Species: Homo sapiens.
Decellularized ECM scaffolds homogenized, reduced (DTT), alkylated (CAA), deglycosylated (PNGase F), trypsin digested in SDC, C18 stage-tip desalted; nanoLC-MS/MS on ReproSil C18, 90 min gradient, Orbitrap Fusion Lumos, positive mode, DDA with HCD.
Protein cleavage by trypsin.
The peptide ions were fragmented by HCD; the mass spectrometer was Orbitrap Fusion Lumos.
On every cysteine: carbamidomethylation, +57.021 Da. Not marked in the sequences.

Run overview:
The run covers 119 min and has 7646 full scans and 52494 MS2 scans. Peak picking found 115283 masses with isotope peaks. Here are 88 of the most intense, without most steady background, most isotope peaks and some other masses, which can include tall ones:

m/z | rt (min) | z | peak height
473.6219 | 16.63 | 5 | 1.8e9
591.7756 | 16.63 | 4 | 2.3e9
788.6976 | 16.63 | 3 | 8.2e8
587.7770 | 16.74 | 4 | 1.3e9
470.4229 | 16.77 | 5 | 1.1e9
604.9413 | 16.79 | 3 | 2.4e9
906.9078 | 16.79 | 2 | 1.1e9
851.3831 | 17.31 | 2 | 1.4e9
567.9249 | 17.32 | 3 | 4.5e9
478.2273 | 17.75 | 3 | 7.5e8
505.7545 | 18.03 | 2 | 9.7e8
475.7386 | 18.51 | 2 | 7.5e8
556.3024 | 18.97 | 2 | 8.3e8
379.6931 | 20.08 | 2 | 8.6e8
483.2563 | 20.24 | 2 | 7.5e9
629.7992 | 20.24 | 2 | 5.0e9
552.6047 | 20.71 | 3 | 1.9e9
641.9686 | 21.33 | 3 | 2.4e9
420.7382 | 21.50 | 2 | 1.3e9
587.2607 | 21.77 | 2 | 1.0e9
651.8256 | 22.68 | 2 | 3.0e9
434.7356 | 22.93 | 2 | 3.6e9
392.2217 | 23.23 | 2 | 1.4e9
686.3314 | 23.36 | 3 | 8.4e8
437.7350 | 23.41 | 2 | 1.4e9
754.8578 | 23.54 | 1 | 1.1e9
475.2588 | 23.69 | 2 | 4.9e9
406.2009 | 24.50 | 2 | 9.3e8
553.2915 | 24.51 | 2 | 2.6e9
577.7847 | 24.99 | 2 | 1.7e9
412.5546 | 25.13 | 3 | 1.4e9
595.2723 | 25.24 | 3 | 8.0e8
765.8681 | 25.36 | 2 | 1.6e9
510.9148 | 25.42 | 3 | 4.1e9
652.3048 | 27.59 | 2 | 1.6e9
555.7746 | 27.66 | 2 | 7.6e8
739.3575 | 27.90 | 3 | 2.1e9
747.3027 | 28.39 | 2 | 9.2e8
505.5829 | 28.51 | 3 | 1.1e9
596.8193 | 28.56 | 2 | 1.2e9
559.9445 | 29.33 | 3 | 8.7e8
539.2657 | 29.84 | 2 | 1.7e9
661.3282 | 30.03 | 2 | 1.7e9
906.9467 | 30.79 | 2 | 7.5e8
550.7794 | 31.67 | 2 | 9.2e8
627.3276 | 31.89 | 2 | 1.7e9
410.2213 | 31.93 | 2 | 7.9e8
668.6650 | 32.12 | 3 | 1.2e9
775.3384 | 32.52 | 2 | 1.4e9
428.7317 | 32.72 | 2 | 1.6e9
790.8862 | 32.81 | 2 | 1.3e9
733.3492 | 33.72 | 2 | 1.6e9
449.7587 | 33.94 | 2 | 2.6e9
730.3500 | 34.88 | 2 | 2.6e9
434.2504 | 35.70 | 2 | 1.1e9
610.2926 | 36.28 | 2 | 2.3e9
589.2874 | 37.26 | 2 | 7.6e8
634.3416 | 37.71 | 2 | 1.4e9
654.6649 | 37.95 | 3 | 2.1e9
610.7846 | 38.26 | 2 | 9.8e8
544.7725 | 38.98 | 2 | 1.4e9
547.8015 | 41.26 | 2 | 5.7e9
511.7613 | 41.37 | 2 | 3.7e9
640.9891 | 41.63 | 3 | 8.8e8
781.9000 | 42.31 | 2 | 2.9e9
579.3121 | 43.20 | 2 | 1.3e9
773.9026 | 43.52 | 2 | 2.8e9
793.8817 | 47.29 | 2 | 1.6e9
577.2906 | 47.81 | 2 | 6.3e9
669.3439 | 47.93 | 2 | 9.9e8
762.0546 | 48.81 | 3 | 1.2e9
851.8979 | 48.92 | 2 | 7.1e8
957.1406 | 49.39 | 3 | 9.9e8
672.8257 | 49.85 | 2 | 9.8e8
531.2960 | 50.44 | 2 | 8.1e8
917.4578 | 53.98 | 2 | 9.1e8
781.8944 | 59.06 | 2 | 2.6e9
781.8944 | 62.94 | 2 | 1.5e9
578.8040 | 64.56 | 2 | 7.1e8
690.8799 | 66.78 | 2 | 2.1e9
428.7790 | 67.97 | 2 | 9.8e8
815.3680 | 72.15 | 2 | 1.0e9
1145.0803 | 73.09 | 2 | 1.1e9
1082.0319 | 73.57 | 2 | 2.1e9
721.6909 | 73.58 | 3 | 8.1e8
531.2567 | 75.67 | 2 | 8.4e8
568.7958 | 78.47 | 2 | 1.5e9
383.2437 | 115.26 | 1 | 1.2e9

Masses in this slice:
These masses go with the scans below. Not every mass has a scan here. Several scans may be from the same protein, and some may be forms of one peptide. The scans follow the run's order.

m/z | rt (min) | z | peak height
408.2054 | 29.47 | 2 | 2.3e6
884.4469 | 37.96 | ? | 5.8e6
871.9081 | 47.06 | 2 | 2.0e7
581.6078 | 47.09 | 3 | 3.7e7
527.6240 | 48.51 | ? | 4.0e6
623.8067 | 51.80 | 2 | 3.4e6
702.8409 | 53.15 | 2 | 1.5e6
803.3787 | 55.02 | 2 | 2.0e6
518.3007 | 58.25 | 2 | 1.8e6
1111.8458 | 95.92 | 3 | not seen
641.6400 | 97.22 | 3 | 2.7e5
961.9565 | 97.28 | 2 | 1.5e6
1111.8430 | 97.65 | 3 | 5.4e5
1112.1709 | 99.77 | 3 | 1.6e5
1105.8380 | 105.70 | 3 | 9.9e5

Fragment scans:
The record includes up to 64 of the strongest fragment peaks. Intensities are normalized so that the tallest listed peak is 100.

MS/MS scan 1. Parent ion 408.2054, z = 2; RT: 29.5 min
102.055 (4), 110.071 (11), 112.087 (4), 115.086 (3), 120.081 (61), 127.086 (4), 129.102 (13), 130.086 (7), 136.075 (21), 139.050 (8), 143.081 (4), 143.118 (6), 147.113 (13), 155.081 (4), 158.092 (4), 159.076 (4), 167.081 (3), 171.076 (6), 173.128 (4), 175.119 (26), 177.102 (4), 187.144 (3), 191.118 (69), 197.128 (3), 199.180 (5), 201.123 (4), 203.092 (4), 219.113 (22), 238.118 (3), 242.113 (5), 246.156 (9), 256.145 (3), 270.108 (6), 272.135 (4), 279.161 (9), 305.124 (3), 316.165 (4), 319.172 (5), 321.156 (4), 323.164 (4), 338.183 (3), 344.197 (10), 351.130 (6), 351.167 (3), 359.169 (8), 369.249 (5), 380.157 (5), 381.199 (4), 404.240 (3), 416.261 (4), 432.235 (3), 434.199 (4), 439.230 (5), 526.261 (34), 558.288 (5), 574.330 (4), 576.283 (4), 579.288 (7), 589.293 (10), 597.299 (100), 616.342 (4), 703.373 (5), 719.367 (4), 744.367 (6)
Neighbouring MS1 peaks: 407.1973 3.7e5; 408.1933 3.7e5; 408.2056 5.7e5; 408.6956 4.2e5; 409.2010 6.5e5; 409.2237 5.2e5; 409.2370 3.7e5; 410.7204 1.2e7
Peak identities:
- 175.119: y(1)
- 338.183: y(2)
- 439.230: y(3)
- 526.261: y(4)
- 597.299: y(5)
- 744.367: y(6)
- 219.113: b(2)
- 158.092: y(1)-NH3
- 321.156: y(2)-NH3
- 579.288: y(5)-H2O
- 359.169: b(4)-H2O
- 191.118: a(2)
- 159.076: internal-AS
- 112.087: imm(R-NH3)
- 120.081: imm(F)
- 136.075: imm(Y)
Candidate peptides: {"AFASTYR": "99%"}
From: Lysyl oxidase homolog 1 (LOXL1, Q08397)

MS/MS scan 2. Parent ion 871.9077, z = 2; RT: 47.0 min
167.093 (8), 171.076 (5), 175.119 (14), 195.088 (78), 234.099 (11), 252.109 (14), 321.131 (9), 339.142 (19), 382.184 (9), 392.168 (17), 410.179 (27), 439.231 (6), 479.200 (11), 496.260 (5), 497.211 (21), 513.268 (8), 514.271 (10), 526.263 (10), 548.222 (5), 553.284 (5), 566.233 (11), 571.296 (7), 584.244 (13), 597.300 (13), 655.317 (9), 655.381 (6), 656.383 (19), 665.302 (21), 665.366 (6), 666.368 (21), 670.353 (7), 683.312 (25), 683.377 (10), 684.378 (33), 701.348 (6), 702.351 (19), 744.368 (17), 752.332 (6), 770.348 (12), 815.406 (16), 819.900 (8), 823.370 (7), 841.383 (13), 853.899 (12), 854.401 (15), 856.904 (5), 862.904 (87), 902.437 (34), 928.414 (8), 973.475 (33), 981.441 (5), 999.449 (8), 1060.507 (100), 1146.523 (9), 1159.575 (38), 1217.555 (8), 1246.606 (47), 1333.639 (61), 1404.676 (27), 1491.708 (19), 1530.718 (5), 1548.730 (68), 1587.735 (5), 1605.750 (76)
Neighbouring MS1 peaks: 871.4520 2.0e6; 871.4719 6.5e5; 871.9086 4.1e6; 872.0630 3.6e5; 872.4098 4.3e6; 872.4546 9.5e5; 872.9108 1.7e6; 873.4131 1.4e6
Relative to scan 1, this peptide measures about 927.40 Da heavier. Shared peaks include scan 1's y(1), y(3), y(4), y(5) and y(6). Moved by the same mass: that scan's b(2) to 1146.523 (b(13) here).
Peak identities:
- 175.119: y(1)
- 439.231: y(3)
- 526.263: y(4)
- 597.300: y(5)
- 744.368: y(6)
- 815.406: y(7)
- 902.437: y(8)
- 973.475: y(9)
- 1060.507: y(10)
- 1159.575: y(11)
- 1246.606: y(12)
- 1333.639: y(13)
- 1404.676: y(14)
- 1491.708: y(15)
- 1548.730: y(16)
- 1605.750: y(17)
- 195.088: b(2)
- 252.109: b(3)
- 339.142: b(4)
- 410.179: b(5)
- 497.211: b(6)
- 584.244: b(7)
- 683.312: b(8)
- 770.348: b(9)
- 841.383: b(10)
- 928.414: b(11)
- 999.449: b(12)
- 1146.523: b(13)
- 1217.555: b(14)
- 1530.718: y(16)-H2O
- 1587.735: y(17)-H2O
- 234.099: b(3)-H2O
- 321.131: b(4)-H2O
- 392.168: b(5)-H2O
- 479.200: b(6)-H2O
- 566.233: b(7)-H2O
- 665.302: b(8)-H2O
- 752.332: b(9)-H2O
- 823.370: b(10)-H2O
- 981.441: b(12)-H2O
- 167.093: a(2)
- 382.184: a(5)
- 655.317: a(8)
- 862.904: precursor-H2O^2
Candidate peptides: {"HGGSASSVSASAFASTYR": "99%"}
From: Lysyl oxidase homolog 1 (LOXL1, Q08397)

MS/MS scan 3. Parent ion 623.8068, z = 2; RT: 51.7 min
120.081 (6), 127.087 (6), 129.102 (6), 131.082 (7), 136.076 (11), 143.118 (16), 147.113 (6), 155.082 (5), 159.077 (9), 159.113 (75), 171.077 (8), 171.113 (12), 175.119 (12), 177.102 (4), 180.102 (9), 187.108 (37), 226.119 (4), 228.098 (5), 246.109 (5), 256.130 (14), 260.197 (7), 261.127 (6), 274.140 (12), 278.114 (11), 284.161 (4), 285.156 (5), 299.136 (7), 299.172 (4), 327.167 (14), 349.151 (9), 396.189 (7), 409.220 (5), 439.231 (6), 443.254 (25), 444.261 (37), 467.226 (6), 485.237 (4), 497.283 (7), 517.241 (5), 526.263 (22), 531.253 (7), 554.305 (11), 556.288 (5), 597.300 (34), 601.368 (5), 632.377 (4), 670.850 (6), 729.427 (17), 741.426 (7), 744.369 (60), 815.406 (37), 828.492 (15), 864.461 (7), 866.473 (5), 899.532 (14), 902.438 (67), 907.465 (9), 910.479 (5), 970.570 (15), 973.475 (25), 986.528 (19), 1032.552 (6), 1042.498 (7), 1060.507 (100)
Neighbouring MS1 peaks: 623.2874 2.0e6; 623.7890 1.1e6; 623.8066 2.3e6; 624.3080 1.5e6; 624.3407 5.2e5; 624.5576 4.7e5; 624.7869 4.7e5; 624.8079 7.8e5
Against scan 1, the neutral mass is about 431.20 Da heavier. Shared peaks include scan 1's y(1), y(3), y(4), y(5) and y(6).
Peak identities:
- 175.119: y(1)
- 439.231: y(3)
- 526.263: y(4)
- 597.300: y(5)
- 744.369: y(6)
- 815.406: y(7)
- 902.438: y(8)
- 973.475: y(9)
- 1060.507: y(10)
- 187.108: b(2)
- 274.140: b(3)
- 1042.498: y(10)-H2O
- 256.130: b(3)-H2O
- 327.167: b(4)-H2O
- 485.237: b(6)-H2O
- 159.113: a(2)
- 131.082: internal-SA-CO
- 159.077: internal-SA
- 228.098: internal-SAS-H2O
- 246.109: internal-SAS
- 120.081: imm(F)
- 136.076: imm(Y)
Candidate peptides: {"SVSASAFASTYR": "99%"}
From: Lysyl oxidase homolog 1 (LOXL1, Q08397)

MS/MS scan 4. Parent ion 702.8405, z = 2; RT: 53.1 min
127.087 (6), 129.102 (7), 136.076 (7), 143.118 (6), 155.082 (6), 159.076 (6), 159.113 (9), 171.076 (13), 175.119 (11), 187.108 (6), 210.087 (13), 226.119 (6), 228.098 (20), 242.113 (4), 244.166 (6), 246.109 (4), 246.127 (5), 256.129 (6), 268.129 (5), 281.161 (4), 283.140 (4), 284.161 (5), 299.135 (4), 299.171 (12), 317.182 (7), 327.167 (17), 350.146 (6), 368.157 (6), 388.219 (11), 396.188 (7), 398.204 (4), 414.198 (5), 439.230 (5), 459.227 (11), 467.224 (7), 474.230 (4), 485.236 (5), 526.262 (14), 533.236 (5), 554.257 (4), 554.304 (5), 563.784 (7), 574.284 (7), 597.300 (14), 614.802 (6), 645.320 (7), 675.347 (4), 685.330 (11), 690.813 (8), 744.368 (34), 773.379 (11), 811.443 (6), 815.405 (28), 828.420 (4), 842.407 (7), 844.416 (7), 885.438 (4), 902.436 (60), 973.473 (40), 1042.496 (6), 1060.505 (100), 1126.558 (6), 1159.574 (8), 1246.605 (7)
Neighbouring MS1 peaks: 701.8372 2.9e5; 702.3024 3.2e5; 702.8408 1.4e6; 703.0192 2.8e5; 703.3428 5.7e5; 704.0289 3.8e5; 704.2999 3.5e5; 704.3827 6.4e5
Against scan 3, the neutral mass is about 158.07 Da heavier. The peaks in common include scan 3's y(3), y(4), y(5), y(6), y(7), y(8), y(9) and y(10).
Peak identities:
- 175.119: y(1)
- 439.230: y(3)
- 526.262: y(4)
- 597.300: y(5)
- 744.368: y(6)
- 815.405: y(7)
- 902.436: y(8)
- 973.473: y(9)
- 1060.505: y(10)
- 1159.574: y(11)
- 1246.605: y(12)
- 159.076: b(2)
- 246.109: b(3)
- 1042.496: y(10)-H2O
- 614.802: y(12)-H2O^2
- 228.098: b(3)-H2O
- 327.167: b(4)-H2O
- 414.198: b(5)-H2O
- 485.236: b(6)-H2O
- 159.113: internal-SV-CO
- 187.108: internal-SV
- 136.076: imm(Y)
Candidate peptides: {"ASSVSASAFASTYR": "99%"}
From: Lysyl oxidase homolog 1 (LOXL1, Q08397)

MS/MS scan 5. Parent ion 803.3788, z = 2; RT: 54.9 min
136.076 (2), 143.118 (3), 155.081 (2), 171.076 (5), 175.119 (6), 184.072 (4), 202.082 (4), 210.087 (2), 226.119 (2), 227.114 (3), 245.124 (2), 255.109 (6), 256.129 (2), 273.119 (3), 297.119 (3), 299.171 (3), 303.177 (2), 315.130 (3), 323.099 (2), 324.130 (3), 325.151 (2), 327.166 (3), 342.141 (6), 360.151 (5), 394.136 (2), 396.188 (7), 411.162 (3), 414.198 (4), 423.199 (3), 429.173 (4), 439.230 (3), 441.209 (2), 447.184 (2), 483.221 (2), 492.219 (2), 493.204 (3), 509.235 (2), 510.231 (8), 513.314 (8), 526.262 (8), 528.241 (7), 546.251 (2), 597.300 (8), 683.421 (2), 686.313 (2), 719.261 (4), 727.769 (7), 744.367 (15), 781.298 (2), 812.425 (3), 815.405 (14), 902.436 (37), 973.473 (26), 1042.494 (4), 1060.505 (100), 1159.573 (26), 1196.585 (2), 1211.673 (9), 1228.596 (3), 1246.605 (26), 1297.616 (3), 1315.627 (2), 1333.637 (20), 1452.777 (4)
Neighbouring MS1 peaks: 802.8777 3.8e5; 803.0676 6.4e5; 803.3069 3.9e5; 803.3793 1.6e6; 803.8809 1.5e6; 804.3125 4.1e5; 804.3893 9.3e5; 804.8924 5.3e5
Relative to scan 2, the neutral mass is about 137.06 Da lighter. Recurring here: that scan's y(6), y(7), y(8), y(9), y(10), y(11), y(12) and y(13). Moved by the same mass: scan 2's b(4) to 202.082 (b(3) here), b(5) to 273.119 (b(4) here), b(6) to 360.151 (b(5) here), b(7) to 447.184 (b(6) here), b(8) to 546.251 (b(7) here).
Peak identities:
- 175.119: y(1)
- 439.230: y(3)
- 526.262: y(4)
- 597.300: y(5)
- 744.367: y(6)
- 815.405: y(7)
- 902.436: y(8)
- 973.473: y(9)
- 1060.505: y(10)
- 1159.573: y(11)
- 1246.605: y(12)
- 1333.637: y(13)
- 202.082: b(3)
- 273.119: b(4)
- 360.151: b(5)
- 447.184: b(6)
- 546.251: b(7)
- 509.235: y(4)-NH3
- 1042.494: y(10)-H2O
- 1228.596: y(12)-H2O
- 1315.627: y(13)-H2O
- 184.072: b(3)-H2O
- 255.109: b(4)-H2O
- 342.141: b(5)-H2O
- 429.173: b(6)-H2O
- 528.241: b(7)-H2O
- 686.313: b(9)-H2O
- 245.124: a(4)
- 136.076: imm(Y)
Candidate peptides: {"GGSASSVSASAFASTYR": "99%"}
From: Lysyl oxidase homolog 1 (LOXL1, Q08397)

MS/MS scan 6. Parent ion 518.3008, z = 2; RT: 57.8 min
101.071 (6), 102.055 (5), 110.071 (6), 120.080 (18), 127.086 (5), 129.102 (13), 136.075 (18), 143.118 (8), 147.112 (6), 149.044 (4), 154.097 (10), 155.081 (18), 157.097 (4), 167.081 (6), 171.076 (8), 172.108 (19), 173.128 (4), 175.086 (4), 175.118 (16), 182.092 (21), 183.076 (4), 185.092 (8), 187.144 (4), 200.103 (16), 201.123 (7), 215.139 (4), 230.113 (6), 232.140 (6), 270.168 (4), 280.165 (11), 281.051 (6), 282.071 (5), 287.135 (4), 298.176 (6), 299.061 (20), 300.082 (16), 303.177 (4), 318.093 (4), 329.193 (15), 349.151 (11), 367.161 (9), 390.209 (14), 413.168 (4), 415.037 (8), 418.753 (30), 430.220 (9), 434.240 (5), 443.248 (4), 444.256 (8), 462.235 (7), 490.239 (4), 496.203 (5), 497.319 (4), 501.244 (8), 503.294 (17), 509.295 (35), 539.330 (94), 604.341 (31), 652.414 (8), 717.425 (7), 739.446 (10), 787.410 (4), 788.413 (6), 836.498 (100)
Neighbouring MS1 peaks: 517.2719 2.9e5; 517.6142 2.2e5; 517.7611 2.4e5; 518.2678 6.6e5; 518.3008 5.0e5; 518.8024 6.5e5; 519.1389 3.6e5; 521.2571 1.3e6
Peak identities:
- 175.118: y(1)
- 232.140: y(2)
- 329.193: y(3)
- 539.330: y(5)
- 270.168: y(5)^2
- 652.414: y(6)
- 739.446: y(7)
- 836.498: y(8)
- 418.753: y(8)^2
- 200.103: b(2)
- 182.092: b(2)-H2O
- 183.076: b(2)-NH3
- 367.161: b(4)-NH3
- 101.071: a(1)
- 172.108: a(2)
- 509.295: precursor-H2O^2
- 127.086: internal-PG-CO
- 155.081: internal-PG
- 157.097: internal-PS-CO
- 167.081: internal-PS-H2O
- 173.128: internal-SL-CO
- 185.092: internal-PS
- 201.123: internal-SL
- 280.165: internal-PSL-H2O
- 298.176: internal-PSL
Candidate peptides: {"QAPSLPLPGR": "99%"}
From: Lysyl oxidase homolog 1 (LOXL1, Q08397)

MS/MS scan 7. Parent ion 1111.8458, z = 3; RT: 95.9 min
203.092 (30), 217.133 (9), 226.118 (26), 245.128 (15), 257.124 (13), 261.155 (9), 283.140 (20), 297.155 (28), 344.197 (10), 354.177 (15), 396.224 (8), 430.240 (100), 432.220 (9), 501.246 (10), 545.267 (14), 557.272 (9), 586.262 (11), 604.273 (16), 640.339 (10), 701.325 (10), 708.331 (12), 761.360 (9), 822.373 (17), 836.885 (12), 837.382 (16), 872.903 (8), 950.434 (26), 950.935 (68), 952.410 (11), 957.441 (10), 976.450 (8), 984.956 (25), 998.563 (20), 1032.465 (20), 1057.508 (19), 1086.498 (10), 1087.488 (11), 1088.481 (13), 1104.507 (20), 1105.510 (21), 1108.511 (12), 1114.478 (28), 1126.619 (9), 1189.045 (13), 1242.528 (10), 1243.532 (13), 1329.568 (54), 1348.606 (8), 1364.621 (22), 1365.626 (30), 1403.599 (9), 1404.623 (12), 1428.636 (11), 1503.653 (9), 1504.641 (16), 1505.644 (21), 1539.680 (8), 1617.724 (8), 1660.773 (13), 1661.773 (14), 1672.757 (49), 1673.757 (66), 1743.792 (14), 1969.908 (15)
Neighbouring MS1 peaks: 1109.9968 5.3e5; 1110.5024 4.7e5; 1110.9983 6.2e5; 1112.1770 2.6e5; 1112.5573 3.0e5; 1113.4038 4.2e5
Peak identities:
- 430.240: y(4)
- 545.267: y(5)
- 708.331: y(6)
- 822.373: y(7)
- 1114.478: y(9)
- 1242.528: y(10)
- 1329.568: y(11)
- 1428.636: y(12)
- 1672.757: y(14)
- 836.885: y(14)^2
- 1743.792: y(15)
- 984.956: y(17)^2
- 257.124: b(2)
- 354.177: b(3)
- 604.273: b(5)
- 701.325: b(6)
- 957.441: b(8)
- 1104.507: b(9)
- 1364.621: b(11)
- 1660.773: b(14)
- 976.450: y(17)-NH3^2
- 586.262: b(5)-H2O
- 1086.498: b(9)-H2O
- 1087.488: b(9)-NH3
- 1105.510: precursor-H2O^3
- 217.133: internal-FP-CO
- 226.118: internal-QP
- 245.128: internal-FP
- 297.155: internal-PQA
- 344.197: internal-PFV
- 501.246: internal-PQQF
- 557.272: internal-PYPQA
- 761.360: internal-PQQFPY
- 837.382: y(14)^2+i
- 1243.532: y(10)+i
- 1365.626: b(11)+i
- 1661.773: b(14)+i
- 1673.757: y(14)+i
Candidate peptides: {"QQPSYPQQFPYPQAPFVSQYENYDPASR picked at isotope +1": "85%"}
From: Lysyl oxidase homolog 1 (LOXL1, Q08397)

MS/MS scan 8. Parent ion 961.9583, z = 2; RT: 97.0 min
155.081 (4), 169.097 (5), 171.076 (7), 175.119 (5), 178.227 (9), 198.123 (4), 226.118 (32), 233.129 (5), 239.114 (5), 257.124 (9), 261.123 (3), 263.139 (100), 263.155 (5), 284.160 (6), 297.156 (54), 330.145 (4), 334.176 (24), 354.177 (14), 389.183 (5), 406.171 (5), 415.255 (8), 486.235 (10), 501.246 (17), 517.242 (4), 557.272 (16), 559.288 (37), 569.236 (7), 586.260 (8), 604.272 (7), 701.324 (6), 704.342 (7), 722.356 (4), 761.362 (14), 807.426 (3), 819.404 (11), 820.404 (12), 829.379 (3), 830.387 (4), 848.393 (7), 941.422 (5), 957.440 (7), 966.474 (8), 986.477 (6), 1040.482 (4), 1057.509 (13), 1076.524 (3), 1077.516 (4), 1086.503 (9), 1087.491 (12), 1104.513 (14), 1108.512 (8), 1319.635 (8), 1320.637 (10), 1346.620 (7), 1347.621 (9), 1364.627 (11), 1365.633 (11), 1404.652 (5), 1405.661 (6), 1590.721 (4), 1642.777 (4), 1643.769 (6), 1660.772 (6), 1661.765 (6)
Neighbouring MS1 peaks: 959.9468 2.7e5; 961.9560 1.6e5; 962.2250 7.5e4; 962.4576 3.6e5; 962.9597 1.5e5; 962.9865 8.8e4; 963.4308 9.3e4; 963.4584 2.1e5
Peak identities:
- 263.139: y(2)
- 334.176: y(3)
- 559.288: y(5)
- 722.356: y(6)
- 819.404: y(7)
- 966.474: y(8)
- 1319.635: y(11)
- 257.124: b(2)
- 354.177: b(3)
- 604.272: b(5)
- 701.324: b(6)
- 829.379: b(7)
- 957.440: b(8)
- 1104.513: b(9)
- 1364.627: b(11)
- 1660.772: b(14)
- 239.114: b(2)-H2O
- 586.260: b(5)-H2O
- 1086.503: b(9)-H2O
- 1087.491: b(9)-NH3
- 1346.620: b(11)-H2O
- 1642.777: b(14)-H2O
- 169.097: internal-AP
- 198.123: internal-QP-CO
- 226.118: internal-QP
- 233.129: internal-YP-CO
- 261.123: internal-YP
- 297.156: internal-PQA
- 389.183: internal-YPQ
- 486.235: internal-PYPQ
- 501.246: internal-PQQF
- 517.242: internal-YPQQ
- 557.272: internal-PYPQA
- 761.362: internal-PQQFPY
- 1320.637: y(11)+i
- 1347.621: b(11)-H2O+i
- 1365.633: b(11)+i
- 1643.769: b(14)-H2O+i
- 1661.765: b(14)+i
Candidate peptides: {"QQPSYPQQFPYPQAPF": "99%"}
From: Lysyl oxidase homolog 1 (LOXL1, Q08397)

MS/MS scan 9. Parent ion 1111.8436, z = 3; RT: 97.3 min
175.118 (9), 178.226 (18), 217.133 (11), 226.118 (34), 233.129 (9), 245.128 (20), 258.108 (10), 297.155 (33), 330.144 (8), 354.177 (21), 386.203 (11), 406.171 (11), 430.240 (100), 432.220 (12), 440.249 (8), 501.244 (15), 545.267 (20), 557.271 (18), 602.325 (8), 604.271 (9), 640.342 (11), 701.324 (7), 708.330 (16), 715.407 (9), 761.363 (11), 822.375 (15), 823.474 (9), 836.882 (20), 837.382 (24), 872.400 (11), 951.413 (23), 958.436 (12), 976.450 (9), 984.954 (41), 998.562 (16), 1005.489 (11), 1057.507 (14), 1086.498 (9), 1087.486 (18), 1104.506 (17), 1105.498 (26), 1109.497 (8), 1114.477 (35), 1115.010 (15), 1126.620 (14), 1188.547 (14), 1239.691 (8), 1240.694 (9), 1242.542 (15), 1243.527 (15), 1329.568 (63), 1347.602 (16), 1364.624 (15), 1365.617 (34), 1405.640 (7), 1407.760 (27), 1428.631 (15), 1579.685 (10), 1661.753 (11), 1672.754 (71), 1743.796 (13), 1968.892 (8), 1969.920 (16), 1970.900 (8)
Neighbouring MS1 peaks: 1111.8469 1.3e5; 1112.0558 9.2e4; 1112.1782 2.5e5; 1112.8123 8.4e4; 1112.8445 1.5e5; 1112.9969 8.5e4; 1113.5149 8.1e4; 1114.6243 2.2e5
Peak identities:
- 175.118: y(1)
- 430.240: y(4)
- 545.267: y(5)
- 708.330: y(6)
- 822.375: y(7)
- 951.413: y(8)
- 1114.477: y(9)
- 1242.542: y(10)
- 1329.568: y(11)
- 1428.631: y(12)
- 1672.754: y(14)
- 836.882: y(14)^2
- 1743.796: y(15)
- 872.400: y(15)^2
- 1968.892: y(17)
- 984.954: y(17)^2
- 1115.010: y(19)^2
- 1188.547: y(20)^2
- 354.177: b(3)
- 604.271: b(5)
- 701.324: b(6)
- 1105.498: b(9)
- 1365.617: b(11)
- 1661.753: b(14)
- 976.450: y(17)-NH3^2
- 1087.486: b(9)-H2O
- 1347.602: b(11)-H2O
- 217.133: internal-FP-CO
- 226.118: internal-QP
- 245.128: internal-FP
- 258.108: internal-QQ(deam)
- 297.155: internal-PQA
- 557.271: internal-PYPQA
- 640.342: internal-PQAPFV
- 837.382: y(14)^2+i
Candidate peptides: {"QQPSYPQQ(deam)FPYPQAPFVSQYENYDPASR": "40%", "QQPSYPQ(deam)QFPYPQAPFVSQYENYDPASR": "35%", "QQPSYPQQFPYPQAPFVSQYENYDPASR picked at isotope +1": "15%", "Q(deam)QPSYPQQFPYPQAPFVSQYENYDPASR": "10%"}
From: Lysyl oxidase homolog 1 (LOXL1, Q08397)

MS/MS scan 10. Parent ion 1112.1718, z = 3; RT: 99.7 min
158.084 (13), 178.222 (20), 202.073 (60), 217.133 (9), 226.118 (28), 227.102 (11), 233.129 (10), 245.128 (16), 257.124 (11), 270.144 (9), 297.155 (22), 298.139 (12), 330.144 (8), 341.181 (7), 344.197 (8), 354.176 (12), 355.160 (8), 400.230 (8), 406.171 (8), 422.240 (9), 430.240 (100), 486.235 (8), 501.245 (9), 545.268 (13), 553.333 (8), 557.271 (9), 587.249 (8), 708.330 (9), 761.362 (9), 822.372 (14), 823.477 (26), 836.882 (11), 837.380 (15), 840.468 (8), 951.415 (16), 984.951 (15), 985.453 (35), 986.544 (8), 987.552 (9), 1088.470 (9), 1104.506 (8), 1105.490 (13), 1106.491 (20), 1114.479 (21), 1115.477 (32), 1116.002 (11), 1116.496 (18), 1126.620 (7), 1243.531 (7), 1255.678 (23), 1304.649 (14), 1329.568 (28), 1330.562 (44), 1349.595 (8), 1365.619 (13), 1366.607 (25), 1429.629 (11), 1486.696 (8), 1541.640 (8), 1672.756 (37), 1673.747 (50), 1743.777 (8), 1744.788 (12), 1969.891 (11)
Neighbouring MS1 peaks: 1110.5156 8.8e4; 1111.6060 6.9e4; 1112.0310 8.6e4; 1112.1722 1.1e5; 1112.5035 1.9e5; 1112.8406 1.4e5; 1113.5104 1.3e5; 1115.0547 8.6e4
Peak identities:
- 430.240: y(4)
- 545.268: y(5)
- 708.330: y(6)
- 822.372: y(7)
- 951.415: y(8)
- 1114.479: y(9)
- 1243.531: y(10)
- 1330.562: y(11)
- 1429.629: y(12)
- 1673.747: y(14)
- 837.380: y(14)^2
- 1744.788: y(15)
- 1969.891: y(17)
- 985.453: y(17)^2
- 257.124: b(2)
- 354.176: b(3)
- 1105.490: b(9)
- 1365.619: b(11)
- 245.128: y(2)-NH3
- 587.249: b(5)-NH3
- 1088.470: b(9)-NH3
- 1106.491: precursor-NH3^3
- 226.118: internal-QP
- 227.102: internal-PQ(deam)
- 297.155: internal-PQA
- 344.197: internal-PFV
- 355.160: internal-PQ(deam)Q
- 486.235: internal-PYPQ
- 557.271: internal-PYPQA
Candidate peptides: {"QQPSYPQ(deam)QFPYPQAPFVSQ(deam)YENYDPASR": "40%", "QQPSYPQQ(deam)FPYPQAPFVSQ(deam)YENYDPASR": "35%", "QQ(deam)PSYPQQFPYPQAPFVSQ(deam)YENYDPASR": "10%", "Q(deam)QPSYPQQFPYPQAPFVSQ(deam)YENYDPASR": "5%"}
These differ only in where the modification sits.
From: Lysyl oxidase homolog 1 (LOXL1, Q08397)

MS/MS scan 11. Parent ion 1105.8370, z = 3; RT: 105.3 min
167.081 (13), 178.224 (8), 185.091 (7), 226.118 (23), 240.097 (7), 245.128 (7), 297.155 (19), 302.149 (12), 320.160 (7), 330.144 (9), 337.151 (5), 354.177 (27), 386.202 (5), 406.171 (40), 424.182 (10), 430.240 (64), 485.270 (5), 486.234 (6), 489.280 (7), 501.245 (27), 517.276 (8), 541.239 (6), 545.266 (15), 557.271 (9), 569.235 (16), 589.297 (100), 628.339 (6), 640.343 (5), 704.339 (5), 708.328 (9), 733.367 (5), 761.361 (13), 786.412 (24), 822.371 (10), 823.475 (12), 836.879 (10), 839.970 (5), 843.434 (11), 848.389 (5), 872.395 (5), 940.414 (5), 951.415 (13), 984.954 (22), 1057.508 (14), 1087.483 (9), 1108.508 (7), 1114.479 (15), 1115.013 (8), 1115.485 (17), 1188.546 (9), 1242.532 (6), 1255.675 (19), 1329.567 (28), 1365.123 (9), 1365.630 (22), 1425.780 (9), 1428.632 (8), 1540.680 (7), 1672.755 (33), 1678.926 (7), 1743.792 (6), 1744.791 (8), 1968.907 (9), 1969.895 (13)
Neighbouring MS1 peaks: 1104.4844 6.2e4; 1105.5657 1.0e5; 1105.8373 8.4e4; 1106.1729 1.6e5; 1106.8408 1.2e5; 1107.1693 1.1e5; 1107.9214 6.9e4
Peak identities:
- 430.240: y(4)
- 545.266: y(5)
- 708.328: y(6)
- 822.371: y(7)
- 951.415: y(8)
- 1114.479: y(9)
- 1242.532: y(10)
- 1329.567: y(11)
- 1428.632: y(12)
- 1672.755: y(14)
- 836.879: y(14)^2
- 1743.792: y(15)
- 872.395: y(15)^2
- 1968.907: y(17)
- 984.954: y(17)^2
- 1115.013: y(19)^2
- 1188.546: y(20)^2
- 1365.123: y(23)^2
- 240.097: b(2)
- 337.151: b(3)
- 424.182: b(4)
- 940.414: b(8)
- 1087.483: b(9)
- 406.171: b(4)-H2O
- 569.235: b(5)-H2O
- 1969.895: b(17)-NH3
- 167.081: internal-PS-H2O
- 185.091: internal-PS
- 226.118: internal-QP
- 245.128: internal-FP
- 297.155: internal-PQA
- 354.177: internal-PQQ
- 486.234: internal-PYPQ
- 501.245: internal-PQQF
- 557.271: internal-PYPQA
- 640.343: internal-PQAPFV
- 761.361: internal-PQQFPY
- 1115.485: y(9)+i
- 1365.630: y(23)^2+i
- 1744.791: y(15)+i
Candidate peptides: {"(pyro)-QQPSYPQQFPYPQAPFVSQYENYDPASR": "99%"}
From: Lysyl oxidase homolog 1 (LOXL1, Q08397)

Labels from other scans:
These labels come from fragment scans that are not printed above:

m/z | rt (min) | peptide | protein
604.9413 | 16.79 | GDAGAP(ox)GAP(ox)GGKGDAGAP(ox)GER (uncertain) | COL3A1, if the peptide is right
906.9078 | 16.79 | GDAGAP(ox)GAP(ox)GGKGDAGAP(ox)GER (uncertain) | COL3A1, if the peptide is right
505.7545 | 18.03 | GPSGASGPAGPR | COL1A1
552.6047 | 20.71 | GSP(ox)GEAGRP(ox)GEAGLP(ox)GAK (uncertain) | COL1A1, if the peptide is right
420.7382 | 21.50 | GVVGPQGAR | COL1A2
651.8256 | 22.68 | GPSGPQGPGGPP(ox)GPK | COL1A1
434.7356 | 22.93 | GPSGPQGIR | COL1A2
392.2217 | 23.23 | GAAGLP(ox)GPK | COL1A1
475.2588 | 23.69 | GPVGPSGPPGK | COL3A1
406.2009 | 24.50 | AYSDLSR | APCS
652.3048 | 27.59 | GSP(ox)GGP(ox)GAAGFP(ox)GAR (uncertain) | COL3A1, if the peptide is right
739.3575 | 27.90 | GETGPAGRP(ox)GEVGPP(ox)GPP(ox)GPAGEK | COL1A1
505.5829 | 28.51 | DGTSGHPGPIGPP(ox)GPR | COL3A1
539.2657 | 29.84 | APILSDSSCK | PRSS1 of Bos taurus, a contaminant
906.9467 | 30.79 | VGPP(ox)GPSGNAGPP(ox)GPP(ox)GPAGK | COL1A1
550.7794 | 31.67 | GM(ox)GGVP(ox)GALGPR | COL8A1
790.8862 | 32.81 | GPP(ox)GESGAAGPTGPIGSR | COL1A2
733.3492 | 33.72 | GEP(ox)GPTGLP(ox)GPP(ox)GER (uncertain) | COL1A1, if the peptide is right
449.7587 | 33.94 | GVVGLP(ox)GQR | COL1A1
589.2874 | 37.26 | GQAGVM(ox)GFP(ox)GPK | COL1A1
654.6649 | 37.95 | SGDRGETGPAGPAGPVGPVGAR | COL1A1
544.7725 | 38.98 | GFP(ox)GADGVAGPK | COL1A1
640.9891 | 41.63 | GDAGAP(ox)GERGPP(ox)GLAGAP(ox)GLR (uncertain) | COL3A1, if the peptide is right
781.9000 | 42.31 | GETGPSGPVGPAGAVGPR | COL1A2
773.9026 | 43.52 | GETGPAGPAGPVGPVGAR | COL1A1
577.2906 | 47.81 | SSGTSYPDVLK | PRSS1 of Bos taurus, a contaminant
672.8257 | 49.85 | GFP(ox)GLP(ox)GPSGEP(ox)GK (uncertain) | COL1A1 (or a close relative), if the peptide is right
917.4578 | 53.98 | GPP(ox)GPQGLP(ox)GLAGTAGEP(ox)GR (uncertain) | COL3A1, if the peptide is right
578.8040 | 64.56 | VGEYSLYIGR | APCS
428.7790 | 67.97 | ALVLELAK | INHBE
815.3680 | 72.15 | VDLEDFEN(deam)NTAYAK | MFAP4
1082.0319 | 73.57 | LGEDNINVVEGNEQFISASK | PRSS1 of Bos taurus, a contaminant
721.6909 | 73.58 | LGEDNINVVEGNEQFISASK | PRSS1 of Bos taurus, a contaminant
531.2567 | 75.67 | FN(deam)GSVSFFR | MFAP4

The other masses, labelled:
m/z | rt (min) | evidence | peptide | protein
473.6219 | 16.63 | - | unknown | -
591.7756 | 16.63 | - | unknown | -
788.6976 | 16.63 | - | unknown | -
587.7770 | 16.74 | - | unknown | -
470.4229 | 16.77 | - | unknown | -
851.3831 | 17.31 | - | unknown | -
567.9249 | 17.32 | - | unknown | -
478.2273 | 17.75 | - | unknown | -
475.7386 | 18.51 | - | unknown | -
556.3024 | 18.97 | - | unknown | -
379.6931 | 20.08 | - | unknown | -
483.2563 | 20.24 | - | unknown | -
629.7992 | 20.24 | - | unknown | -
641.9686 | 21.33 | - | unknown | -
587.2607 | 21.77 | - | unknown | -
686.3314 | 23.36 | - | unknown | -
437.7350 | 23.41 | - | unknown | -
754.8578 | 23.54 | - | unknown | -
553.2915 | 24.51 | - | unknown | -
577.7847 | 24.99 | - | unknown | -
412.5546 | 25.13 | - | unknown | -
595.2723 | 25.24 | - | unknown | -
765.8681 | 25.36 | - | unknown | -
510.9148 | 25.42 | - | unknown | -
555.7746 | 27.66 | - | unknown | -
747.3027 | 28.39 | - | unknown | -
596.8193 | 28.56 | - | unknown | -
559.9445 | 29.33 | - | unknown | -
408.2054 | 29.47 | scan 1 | AFASTYR | LOXL1
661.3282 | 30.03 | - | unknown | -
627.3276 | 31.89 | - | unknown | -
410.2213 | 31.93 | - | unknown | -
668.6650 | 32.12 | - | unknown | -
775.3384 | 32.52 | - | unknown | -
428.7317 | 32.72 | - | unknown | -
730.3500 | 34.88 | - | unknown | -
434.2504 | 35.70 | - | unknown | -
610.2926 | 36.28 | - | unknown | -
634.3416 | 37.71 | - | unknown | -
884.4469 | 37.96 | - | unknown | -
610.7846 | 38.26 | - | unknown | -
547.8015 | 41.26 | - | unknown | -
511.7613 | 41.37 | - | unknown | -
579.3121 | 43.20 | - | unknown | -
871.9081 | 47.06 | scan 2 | HGGSASSVSASAFASTYR | LOXL1
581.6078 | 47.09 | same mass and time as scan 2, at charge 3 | HGGSASSVSASAFASTYR | LOXL1
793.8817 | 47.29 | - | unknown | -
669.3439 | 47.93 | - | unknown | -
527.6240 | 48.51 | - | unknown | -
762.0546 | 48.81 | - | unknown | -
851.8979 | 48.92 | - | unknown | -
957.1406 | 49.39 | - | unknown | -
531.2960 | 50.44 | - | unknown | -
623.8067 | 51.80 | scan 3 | SVSASAFASTYR | LOXL1
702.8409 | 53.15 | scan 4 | ASSVSASAFASTYR | LOXL1
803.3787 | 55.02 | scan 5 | GGSASSVSASAFASTYR | LOXL1
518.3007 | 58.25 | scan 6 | QAPSLPLPGR | LOXL1
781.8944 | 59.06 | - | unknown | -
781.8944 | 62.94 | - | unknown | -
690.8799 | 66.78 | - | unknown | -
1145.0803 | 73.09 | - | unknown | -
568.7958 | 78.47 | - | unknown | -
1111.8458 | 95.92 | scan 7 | QQPSYPQQFPYPQAPFVSQYENYDPASR picked at isotope +1 | LOXL1
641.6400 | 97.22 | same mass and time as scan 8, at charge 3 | QQPSYPQQFPYPQAPF | LOXL1
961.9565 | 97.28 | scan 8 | QQPSYPQQFPYPQAPF | LOXL1
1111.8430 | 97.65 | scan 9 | QQPSYPQQ(deam)FPYPQAPFVSQYENYDPASR (modification uncertain) | LOXL1
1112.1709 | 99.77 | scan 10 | QQPSYPQ(deam)QFPYPQAPFVSQ(deam)YENYDPASR (site uncertain) | LOXL1
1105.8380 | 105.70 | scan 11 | (pyro)-QQPSYPQQFPYPQAPFVSQYENYDPASR | LOXL1
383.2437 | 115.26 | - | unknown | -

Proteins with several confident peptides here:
- Scans 1, 2, 3, 4, 5, 6, 7, 8, 9, 10 and 11: 8 peptides of Lysyl oxidase homolog 1 (LOXL1, Q08397). These scans cover residues 96-105 and 151-196 of its 574 residues.